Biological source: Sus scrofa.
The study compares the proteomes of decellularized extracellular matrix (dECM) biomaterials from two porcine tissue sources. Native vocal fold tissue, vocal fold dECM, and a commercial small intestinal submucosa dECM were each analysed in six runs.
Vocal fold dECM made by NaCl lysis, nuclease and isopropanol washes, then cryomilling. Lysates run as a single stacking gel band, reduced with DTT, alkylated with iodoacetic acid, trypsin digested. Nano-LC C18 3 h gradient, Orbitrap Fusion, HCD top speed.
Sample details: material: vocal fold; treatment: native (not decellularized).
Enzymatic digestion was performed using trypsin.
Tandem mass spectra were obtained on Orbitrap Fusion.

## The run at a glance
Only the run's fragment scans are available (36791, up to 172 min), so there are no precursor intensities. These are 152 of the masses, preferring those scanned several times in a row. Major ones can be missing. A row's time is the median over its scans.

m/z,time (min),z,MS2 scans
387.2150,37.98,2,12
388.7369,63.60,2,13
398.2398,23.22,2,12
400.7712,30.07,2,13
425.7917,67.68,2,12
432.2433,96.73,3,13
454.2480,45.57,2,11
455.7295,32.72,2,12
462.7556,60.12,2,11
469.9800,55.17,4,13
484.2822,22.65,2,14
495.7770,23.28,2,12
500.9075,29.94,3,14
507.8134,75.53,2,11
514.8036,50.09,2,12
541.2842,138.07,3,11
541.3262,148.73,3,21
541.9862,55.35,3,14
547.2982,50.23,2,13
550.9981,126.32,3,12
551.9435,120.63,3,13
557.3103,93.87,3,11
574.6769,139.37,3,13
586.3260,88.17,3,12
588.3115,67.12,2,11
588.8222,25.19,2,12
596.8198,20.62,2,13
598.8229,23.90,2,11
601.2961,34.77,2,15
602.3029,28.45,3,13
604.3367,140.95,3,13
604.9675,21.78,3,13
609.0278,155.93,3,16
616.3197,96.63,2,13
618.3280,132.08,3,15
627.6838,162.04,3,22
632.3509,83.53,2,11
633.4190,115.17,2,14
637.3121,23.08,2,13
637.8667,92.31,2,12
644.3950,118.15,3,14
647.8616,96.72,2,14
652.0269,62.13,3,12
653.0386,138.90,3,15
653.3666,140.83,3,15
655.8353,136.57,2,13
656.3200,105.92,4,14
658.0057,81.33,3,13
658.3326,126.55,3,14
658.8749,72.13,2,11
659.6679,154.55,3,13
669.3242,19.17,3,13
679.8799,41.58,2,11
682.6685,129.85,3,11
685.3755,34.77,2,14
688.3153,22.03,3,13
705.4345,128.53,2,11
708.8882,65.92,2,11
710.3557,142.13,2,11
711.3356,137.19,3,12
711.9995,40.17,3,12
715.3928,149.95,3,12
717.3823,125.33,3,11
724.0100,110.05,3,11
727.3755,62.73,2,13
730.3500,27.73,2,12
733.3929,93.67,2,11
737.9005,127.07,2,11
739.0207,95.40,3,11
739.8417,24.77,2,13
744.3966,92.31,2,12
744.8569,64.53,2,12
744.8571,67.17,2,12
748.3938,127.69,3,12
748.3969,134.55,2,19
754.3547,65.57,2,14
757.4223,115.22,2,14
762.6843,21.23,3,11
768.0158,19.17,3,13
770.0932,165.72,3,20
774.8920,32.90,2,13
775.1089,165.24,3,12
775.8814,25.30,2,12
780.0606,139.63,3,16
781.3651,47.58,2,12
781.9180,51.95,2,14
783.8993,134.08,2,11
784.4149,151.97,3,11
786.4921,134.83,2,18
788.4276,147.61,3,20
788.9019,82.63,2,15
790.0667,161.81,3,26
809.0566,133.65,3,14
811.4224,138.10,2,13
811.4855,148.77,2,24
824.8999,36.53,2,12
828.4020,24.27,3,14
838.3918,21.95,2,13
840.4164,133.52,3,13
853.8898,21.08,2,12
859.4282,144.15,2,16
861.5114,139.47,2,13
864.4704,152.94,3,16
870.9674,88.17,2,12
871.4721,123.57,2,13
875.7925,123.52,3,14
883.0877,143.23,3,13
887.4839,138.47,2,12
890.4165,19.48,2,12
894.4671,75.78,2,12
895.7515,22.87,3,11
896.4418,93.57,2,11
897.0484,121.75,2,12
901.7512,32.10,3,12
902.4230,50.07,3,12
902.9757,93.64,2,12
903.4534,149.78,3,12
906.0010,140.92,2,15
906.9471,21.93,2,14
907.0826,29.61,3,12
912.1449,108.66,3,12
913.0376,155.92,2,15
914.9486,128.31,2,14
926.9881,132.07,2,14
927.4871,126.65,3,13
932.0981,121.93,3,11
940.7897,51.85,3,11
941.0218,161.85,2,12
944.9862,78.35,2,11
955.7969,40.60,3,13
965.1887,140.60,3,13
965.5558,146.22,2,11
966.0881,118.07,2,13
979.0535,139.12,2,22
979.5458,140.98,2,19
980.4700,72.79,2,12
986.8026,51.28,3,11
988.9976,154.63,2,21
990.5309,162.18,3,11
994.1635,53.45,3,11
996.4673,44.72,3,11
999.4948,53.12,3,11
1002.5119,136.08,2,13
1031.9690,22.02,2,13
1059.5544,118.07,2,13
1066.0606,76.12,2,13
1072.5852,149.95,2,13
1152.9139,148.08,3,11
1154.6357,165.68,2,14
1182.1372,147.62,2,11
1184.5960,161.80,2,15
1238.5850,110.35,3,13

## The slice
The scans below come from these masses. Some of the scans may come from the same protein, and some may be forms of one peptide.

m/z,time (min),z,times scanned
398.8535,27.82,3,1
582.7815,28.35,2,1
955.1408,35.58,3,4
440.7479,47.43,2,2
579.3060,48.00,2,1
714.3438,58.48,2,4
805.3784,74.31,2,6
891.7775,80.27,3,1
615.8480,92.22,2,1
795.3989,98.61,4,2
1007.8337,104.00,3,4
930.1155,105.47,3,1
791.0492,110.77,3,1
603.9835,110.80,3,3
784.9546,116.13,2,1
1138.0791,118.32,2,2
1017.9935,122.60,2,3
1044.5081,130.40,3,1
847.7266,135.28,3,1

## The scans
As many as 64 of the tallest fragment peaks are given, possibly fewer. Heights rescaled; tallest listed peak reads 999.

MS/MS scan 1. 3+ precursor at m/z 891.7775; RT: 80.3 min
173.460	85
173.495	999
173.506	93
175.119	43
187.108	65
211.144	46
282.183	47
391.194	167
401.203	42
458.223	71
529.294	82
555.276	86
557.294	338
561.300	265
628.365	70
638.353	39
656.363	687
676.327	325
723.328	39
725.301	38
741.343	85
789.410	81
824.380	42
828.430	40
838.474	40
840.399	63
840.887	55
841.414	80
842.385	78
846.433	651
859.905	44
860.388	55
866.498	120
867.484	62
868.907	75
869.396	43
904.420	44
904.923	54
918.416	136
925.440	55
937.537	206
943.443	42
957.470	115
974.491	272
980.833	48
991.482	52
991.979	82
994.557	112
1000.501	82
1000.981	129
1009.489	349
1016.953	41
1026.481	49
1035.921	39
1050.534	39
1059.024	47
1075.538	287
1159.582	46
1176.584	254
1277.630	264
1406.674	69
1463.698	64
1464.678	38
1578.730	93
Best hit: VDK[+58.0055]GVVPLAGTDGETTTQGLDGLSER (70%)
Peak annotations:
y1	175.119
y3	391.194
y5	561.300
y6	676.327
y7	789.410
y8	846.433
y9	974.491
y10	1075.538
y11	1176.584
y12	1277.630
y13	1406.674
y14	1463.698
y15	1578.730
y17++	868.907
y18++	904.420
y20++	1009.489
y21++	1059.024
b3	401.203
b4	458.223
b5	557.294
b6	656.363
b8	866.498
b9	937.537
b10	994.557
y9-NH3	957.470
y17-NH3++	860.388
y20-NH3++	1000.981
b6-H2O	638.353
b17-H2O++	841.414
a2	187.108
a6	628.365
int PL	211.144
int PLA	282.183
int PLAGTD	555.276
y18++ M+1	904.923

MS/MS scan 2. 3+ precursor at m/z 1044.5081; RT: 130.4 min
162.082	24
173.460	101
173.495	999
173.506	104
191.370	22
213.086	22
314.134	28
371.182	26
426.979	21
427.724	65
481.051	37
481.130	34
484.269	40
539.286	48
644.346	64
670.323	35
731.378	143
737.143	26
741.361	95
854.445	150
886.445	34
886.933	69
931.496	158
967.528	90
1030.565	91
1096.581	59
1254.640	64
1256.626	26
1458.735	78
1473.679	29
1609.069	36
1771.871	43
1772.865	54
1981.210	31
Best hit: NIERINNEIDQLM[+15.9949]N[+0.9840]QMQQIETQQRK (30%); or NIERINNEIDQLM[+15.9949]NQMQ[+0.9840]QIETQQRK (10%); or NIERINNEIDQLM[+15.9949]NQ[+0.9840]MQQIETQQRK (10%)
Peak annotations, assuming the first:
y8	1030.565
b7	854.445
b7++	427.724
b9	1096.581
b11++	670.323

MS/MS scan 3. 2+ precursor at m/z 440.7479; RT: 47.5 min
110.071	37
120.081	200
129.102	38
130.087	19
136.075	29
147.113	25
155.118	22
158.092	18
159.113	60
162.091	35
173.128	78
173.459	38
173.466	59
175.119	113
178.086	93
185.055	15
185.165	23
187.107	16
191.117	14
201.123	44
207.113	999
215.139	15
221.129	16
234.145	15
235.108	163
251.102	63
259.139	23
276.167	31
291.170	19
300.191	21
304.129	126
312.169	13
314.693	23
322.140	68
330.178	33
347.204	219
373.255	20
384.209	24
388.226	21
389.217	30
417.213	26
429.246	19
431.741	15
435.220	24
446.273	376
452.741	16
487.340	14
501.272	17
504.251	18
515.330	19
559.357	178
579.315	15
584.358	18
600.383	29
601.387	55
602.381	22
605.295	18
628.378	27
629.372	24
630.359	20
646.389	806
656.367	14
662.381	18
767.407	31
Best hit: SFSLVATR (99%)
Peak annotations:
y1	175.119
y2	276.167
y3	347.204
y4	446.273
y5	559.357
y6	646.389
b2	235.108
b3	322.140
b4	435.220
y1-NH3	158.092
y2-NH3	259.139
y3-NH3	330.178
y4-NH3	429.246
y6-H2O	628.378
y6-H2O++	314.693
y7-H2O++	388.226
b3-H2O	304.129
b4-H2O	417.213
a2	207.113
prec-H2O++	431.741
int SL-CO	173.128
int SL	201.123
int SLV	300.191
F immonium	120.081

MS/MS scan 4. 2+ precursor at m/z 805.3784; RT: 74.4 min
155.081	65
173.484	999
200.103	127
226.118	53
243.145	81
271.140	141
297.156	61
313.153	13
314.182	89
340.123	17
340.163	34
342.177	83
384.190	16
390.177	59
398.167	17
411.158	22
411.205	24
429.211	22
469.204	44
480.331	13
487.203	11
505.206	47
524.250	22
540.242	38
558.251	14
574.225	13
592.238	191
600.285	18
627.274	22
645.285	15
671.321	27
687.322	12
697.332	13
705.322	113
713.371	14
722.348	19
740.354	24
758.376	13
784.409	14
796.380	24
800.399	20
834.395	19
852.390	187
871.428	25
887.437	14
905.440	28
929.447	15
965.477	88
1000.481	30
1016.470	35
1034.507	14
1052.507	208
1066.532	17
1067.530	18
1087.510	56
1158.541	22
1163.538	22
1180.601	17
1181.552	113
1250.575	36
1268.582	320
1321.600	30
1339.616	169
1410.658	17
Best hit: AGAAASESLFISN[+0.9840]HAY (99%)
Peak annotations:
y3	390.177
y4	505.206
y5	592.238
y6	705.322
y7	852.390
y8	965.477
y9	1052.507
y10	1181.552
y11	1268.582
y12	1339.616
y13	1410.658
b3	200.103
b4	271.140
b5	342.177
b6	429.211
b7	558.251
b8	645.285
b9	758.376
b10	905.440
y5-H2O	574.225
y9-H2O	1034.507
y10-H2O	1163.538
y11-H2O	1250.575
y12-H2O	1321.600
b7-H2O	540.242
b8-H2O	627.274
b9-H2O	740.354
b10-H2O	887.437
a4	243.145
a5	314.182
prec-H2O++	796.380

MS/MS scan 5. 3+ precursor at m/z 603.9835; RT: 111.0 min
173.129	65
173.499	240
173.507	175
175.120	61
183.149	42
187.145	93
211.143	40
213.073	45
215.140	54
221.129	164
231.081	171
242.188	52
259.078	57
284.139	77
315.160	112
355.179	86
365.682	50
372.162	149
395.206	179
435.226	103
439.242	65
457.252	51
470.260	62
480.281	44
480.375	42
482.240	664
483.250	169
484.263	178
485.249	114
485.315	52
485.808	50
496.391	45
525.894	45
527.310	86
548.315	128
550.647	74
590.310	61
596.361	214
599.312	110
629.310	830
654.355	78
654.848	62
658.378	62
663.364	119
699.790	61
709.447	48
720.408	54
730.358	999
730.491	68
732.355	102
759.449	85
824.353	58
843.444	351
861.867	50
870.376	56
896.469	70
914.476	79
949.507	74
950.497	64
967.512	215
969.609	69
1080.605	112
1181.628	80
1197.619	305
Best hit: C[+58.0055]PLLKPWALTFSYGR (99%)
Peak annotations:
y1	175.120
y3	395.206
y4	482.240
y5	629.310
y5++	315.160
y6	730.358
y6++	365.682
y7	843.444
y8	914.476
y10	1197.619
y10++	599.312
y11++	663.364
b2	259.078
b3	372.162
b4	485.249
b7	896.469
b8	967.512
b8++	484.263
b9	1080.605
b10	1181.628
y10-H2O++	590.310
y11-H2O++	654.355
y11-NH3++	654.848
b8-H2O	949.507
b8-NH3	950.497
a2	231.081
a4	457.252
int LT-CO	187.145
int LT	215.140
int LK	242.188
int PWA	355.179

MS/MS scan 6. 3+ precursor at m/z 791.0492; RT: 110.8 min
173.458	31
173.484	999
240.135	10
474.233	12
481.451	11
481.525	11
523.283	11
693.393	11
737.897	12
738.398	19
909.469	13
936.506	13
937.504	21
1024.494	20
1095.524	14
Best hit: GSLLGC[+58.0055]SIDITSAADSEAVTFQK (60%)
Peak annotations:
y4	523.283
y6	693.393
y8	909.469
y9	1024.494
y10	1095.524
b3-H2O	240.135

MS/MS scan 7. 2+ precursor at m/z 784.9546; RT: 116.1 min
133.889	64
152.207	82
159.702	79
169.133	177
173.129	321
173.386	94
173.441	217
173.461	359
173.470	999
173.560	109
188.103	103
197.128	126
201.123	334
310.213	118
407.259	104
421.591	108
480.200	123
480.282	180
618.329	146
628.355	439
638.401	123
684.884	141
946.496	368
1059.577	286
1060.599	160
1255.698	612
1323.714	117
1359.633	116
Best hit: SILPVLSQLSELNR (90%)
Peak annotations:
y8	946.496
y9	1059.577
y11	1255.698
y11++	628.355
b2	201.123
a2	173.129
int PV-CO	169.133
int PV	197.128
int LPV	310.213

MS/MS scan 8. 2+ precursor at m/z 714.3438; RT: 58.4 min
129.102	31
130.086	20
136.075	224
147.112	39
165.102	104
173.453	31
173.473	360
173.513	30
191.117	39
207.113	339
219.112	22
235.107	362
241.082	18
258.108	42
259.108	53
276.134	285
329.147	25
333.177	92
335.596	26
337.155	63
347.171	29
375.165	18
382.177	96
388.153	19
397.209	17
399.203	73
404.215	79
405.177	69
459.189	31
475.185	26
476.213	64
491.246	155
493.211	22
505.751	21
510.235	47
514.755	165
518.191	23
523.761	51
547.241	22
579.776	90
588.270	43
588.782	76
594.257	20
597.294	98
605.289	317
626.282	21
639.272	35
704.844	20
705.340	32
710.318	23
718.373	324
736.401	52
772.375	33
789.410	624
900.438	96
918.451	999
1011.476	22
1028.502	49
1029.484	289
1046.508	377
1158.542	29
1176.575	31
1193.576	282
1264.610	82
Best hit: YAFQEALNSAGEK (99%)
Peak annotations:
y1	147.112
y3	333.177
y4	404.215
y5	491.246
y6	605.289
y7	718.373
y8	789.410
y9	918.451
y10	1046.508
y10++	523.761
y11	1193.576
y11++	597.294
y12	1264.610
b2	235.107
b3	382.177
b4	510.235
b5	639.272
b6	710.318
y1-H2O	129.102
y1-NH3	130.086
y8-NH3	772.375
y9-H2O	900.438
y10-H2O	1028.502
y10-NH3	1029.484
y10-H2O++	514.755
y11-NH3++	588.782
b4-NH3	493.211
a2	207.113
prec-H2O++	705.340
int AF-CO	191.117
int AF	219.112
int QE	258.108
int FQ	276.134
int QEA	329.147
int AFQ	347.171
int FQE	405.177
int AFQE	476.213
Y immonium	136.075

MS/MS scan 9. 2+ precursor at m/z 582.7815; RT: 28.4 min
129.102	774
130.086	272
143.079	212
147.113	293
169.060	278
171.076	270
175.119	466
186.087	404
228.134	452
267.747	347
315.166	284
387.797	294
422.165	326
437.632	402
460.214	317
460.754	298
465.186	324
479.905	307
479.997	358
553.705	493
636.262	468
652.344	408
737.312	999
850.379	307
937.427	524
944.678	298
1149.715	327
Best hit: INSITVDNC[+58.0055]K (99%)
Peak annotations:
y1	147.113
y3	422.165
y5	636.262
y6	737.312
y8	937.427
b2	228.134
b3	315.166
y1-H2O	129.102
y1-NH3	130.086
y8-H2O++	460.214

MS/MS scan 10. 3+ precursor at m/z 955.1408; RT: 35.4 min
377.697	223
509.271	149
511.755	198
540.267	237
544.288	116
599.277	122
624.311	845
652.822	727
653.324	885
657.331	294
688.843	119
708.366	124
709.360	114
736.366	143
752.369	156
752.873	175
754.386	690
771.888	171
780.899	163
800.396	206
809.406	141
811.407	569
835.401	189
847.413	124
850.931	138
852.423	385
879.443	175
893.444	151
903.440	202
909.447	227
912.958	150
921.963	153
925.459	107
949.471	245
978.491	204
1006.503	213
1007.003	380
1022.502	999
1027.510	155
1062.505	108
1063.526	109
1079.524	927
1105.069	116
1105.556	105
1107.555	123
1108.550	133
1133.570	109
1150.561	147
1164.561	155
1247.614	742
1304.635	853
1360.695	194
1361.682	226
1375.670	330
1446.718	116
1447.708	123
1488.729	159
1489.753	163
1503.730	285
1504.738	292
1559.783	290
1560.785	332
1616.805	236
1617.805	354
Best hit: TRVTLEEC[+58.0055]EKIQAFDPELWVWGR (60%)
Peak annotations:
y10	1304.635
y10++	652.822
y11	1375.670
y12	1503.730
y12++	752.369
y13	1616.805
b12	1488.729
b13	1559.783
y13-NH3++	800.396
b12-NH3++	736.366
prec-NH3+++	949.471
int PELWVW	811.407
y10++ M+1	653.324
y12++ M+1	752.873
y12 M+1	1504.738
b13 M+1	1560.785
y13 M+1	1617.805

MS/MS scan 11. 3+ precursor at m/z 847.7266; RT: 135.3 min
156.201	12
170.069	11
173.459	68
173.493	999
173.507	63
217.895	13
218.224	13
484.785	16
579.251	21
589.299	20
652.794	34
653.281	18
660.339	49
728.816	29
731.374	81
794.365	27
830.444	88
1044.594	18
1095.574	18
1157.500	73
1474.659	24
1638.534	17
Best hit: unassigned

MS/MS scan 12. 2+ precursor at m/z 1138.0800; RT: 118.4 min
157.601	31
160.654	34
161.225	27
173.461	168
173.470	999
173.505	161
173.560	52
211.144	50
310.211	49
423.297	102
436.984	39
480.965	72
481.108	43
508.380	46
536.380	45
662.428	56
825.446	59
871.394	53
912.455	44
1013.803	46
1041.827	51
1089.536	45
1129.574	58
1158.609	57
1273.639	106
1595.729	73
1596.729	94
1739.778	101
Best hit: VPLILGSPDDVQEYLTC[+58.0055]VQK (90%)
Peak annotations:
y7	912.455
y13	1595.729
y15	1739.778
b3	310.211
b4	423.297
b5	536.380
b7-H2O	662.428
prec-NH3++	1129.574
y13 M+1	1596.729

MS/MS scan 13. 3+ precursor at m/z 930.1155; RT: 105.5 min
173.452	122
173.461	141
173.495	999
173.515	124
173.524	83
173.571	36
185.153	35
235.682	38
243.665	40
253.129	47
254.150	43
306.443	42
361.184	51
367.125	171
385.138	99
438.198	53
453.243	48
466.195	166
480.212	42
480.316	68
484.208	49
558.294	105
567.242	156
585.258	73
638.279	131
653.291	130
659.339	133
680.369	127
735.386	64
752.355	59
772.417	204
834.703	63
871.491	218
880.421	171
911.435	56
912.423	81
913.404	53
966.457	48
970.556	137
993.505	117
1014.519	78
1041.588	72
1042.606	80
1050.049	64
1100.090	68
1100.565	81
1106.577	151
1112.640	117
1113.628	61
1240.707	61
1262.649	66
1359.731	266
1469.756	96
Best hit: unidentified

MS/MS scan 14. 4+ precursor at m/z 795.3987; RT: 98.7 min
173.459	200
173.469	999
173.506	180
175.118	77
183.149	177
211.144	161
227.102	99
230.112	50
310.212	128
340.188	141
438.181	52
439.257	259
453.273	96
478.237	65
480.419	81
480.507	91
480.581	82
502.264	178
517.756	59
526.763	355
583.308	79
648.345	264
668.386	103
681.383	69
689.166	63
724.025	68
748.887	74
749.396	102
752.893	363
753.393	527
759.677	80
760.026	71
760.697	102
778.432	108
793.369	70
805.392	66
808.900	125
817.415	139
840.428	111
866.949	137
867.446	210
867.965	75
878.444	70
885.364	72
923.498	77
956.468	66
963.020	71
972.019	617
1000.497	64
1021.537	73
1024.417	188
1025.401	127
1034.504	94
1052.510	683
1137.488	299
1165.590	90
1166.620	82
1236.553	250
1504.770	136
Best hit: YASIC[+58.0055]QQN[+0.9840]GIVPIVEPEILPDGDHDLKR (85%)
Peak annotations:
y1	175.118
y5	668.386
y7	840.428
y8++	478.237
y9	1052.510
y9++	526.763
y10	1165.590
y10++	583.308
y13	1504.770
y13++	752.893
y13+++	502.264
y14++	817.415
y15++	866.949
y16++	923.498
y17++	972.019
y17+++	648.345
y18++	1021.537
b9	1024.417
b10	1137.488
b11	1236.553
y9-H2O	1034.504
y9-H2O++	517.756
y14-NH3++	808.900
y17-H2O++	963.020
int PI-CO	183.149
int PI	211.144
int EP	227.102
int IVP	310.212
int PEI	340.188
int PIVE	439.257
int PEIL	453.273
y13++ M+1	753.393
y15++ M+1	867.446

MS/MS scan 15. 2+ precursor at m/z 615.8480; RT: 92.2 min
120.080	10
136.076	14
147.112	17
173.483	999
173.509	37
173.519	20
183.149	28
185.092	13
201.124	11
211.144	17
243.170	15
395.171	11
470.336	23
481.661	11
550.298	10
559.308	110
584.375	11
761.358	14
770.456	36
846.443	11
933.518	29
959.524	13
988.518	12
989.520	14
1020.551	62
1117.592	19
Best hit: LPSYWNPLIK (99%)
Peak annotations:
y1	147.112
y4	470.336
y5	584.375
y6	770.456
y7	933.518
y8	1020.551
y9	1117.592
y9++	559.308
b2	211.144
b6	761.358
y2-NH3	243.170
y9-H2O++	550.298
a2	183.149
Y immonium	136.076

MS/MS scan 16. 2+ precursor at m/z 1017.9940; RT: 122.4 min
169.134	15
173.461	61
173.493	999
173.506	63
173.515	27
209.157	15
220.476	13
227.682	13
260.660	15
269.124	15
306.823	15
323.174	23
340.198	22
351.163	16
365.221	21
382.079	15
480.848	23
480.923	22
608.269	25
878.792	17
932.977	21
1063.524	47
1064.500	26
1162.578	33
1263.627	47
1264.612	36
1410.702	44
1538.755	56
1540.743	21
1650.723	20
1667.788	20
Best hit: NGPVEGAFTVYSDFLQYK (90%)
Peak annotations:
y8	1063.524
y9	1162.578
y10	1263.627
y11	1410.702
y13	1538.755
y14	1667.788
b3	269.124
b4-NH3	351.163
b7-NH3	608.269

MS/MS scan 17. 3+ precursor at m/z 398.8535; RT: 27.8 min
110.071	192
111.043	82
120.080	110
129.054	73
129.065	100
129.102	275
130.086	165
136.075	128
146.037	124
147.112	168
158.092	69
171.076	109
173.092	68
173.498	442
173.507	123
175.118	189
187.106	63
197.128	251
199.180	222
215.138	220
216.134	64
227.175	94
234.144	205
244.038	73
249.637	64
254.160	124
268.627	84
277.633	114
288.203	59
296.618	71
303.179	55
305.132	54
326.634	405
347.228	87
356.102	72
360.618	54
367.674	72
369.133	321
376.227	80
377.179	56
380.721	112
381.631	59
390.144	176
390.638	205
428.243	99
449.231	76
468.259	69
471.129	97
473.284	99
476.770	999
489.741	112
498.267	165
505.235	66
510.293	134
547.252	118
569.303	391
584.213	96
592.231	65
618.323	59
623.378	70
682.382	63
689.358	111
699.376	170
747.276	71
Best hit: TDGC[+58.0055]HIYLSK (99%)
Peak annotations:
y1	147.112
y2	234.144
y3	347.228
y4	510.293
y5	623.378
y6++	380.721
y8++	489.741
y9++	547.252
y1-H2O	129.102
y1-NH3	130.086
y2-H2O	216.134
H immonium	110.071
Y immonium	136.075

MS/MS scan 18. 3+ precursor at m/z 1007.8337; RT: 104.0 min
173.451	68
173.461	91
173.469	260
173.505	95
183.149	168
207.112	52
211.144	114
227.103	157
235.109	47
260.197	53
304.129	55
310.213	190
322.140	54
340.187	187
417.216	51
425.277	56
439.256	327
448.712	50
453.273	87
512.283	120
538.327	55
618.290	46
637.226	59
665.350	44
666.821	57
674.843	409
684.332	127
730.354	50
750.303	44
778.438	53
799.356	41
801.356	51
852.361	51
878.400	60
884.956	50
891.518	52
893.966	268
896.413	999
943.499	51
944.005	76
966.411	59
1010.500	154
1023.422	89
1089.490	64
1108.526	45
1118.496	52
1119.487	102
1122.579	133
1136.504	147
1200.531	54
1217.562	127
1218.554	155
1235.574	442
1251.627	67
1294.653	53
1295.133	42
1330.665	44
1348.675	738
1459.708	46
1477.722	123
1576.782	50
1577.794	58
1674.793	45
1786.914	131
Best hit: YASIC[+58.0055]QQNGIVPIVEPEILPDGDHDLK (99%)
Peak annotations:
y2	260.197
y4	512.283
y6	684.332
y7	799.356
y8	896.413
y8++	448.712
y10	1122.579
y11	1251.627
y12	1348.675
y12++	674.843
y13	1477.722
y14	1576.782
y16	1786.914
y16++	893.966
y17++	943.499
b2	235.109
b3	322.140
b7	852.361
b9	1023.422
b10	1136.504
b11	1235.574
y8-H2O	878.400
y12-H2O	1330.665
y13-H2O	1459.708
y13-H2O++	730.354
y16-H2O++	884.956
b3-H2O	304.129
b4-H2O	417.216
b10-H2O	1118.496
b10-NH3	1119.487
b11-H2O	1217.562
b11-NH3	1218.554
a2	207.112
int PI-CO	183.149
int PI	211.144
int EP	227.103
int IVP	310.213
int PEI	340.187
int PIVE	439.256
int PEIL	453.273
int PDGDHD	637.226
int PIVEPE	665.350
y17++ M+1	944.005
y14 M+1	1577.794

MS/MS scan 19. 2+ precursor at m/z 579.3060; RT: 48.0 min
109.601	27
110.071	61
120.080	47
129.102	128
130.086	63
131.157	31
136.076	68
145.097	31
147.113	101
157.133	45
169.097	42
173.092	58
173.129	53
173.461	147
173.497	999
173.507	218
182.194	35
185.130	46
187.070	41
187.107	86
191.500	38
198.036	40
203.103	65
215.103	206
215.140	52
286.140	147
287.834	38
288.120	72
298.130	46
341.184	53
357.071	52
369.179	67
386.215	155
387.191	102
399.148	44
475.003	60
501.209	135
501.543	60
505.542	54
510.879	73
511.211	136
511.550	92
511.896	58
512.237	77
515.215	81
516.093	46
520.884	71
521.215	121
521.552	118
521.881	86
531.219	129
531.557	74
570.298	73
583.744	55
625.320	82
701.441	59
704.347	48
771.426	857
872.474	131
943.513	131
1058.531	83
Best hit: VDATPGEDLIK (99%)
Peak annotations:
y1	147.113
y7	771.426
y7++	386.215
y8	872.474
y9	943.513
y10	1058.531
b2	215.103
b3	286.140
b4	387.191
y1-H2O	129.102
y1-NH3	130.086
b4-H2O	369.179
a2	187.107
prec-H2O++	570.298
int DAT	288.120
int PGEDL	512.237
int PGEDLI	625.320

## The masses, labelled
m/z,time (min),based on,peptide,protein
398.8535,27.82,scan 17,TDGC[+58.0055]HIYLSK,Adenylyl cyclase-associated protein (A0A480VUQ3)
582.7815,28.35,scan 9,INSITVDNC[+58.0055]K,Adenylyl cyclase-associated protein (A0A480VUQ3)
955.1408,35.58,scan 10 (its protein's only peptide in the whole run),TRVTLEEC[+58.0055]EKIQAFDPELWVWGR (uncertain),"Speedy protein E4 (A0A8D0U6G4), if the peptide is right (rests on one peptide)"
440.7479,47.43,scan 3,SFSLVATR,TMOD4
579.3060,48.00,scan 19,VDATPGEDLIK,IF rod domain-containing protein (A0A8D1QZ19)
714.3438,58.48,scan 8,YAFQEALNSAGEK,TXN
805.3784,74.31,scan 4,AGAAASESLFISN[+0.9840]HAY,ALDOA
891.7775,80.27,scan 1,VDK[+58.0055]GVVPLAGTDGETTTQGLDGLSER (uncertain),"ALDOA (or a close relative), if the peptide is right"
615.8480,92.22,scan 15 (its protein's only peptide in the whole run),LPSYWNPLIK,Uncharacterized protein (A0A8D0NN68) (rests on one peptide)
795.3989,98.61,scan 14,YASIC[+58.0055]QQN[+0.9840]GIVPIVEPEILPDGDHDLKR,ALDOA
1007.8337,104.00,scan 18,YASIC[+58.0055]QQNGIVPIVEPEILPDGDHDLK,ALDOA
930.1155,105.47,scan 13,unknown,-
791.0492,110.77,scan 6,GSLLGC[+58.0055]SIDITSAADSEAVTFQK (uncertain),"Calpain-2 catalytic subunit (A0A8D1V4E1), if the peptide is right"
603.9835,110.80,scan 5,C[+58.0055]PLLKPWALTFSYGR,ALDOA
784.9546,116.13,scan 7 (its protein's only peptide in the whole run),SILPVLSQLSELNR,Sulfatase N-terminal domain-containing protein (A0A8D0V4I5) (rests on one peptide)
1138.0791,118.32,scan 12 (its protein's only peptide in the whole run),VPLILGSPDDVQEYLTC[+58.0055]VQK,FBP2 (rests on one peptide)
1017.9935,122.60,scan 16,NGPVEGAFTVYSDFLQYK,CTSB
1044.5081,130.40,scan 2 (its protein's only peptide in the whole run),NIERINNEIDQLM[+15.9949]N[+0.9840]QMQQIETQQRK (only a guess),"SMC3, if the peptide is right (rests on one peptide)"
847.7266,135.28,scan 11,unknown,-

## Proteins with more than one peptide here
- Scans 4, 5, 14 and 18: 4 peptides of Fructose-bisphosphate aldolase (ALDOA, A0A8D1HN75). These scans cover residues 346-373, 462-476 and 521-536 of its 536 residues. Scan 1 may belong here too.
- Scans 9 and 17: 2 peptides of Adenylyl cyclase-associated protein (A0A480VUQ3). These scans cover residues 367-376 and 413-422 of its 475 residues.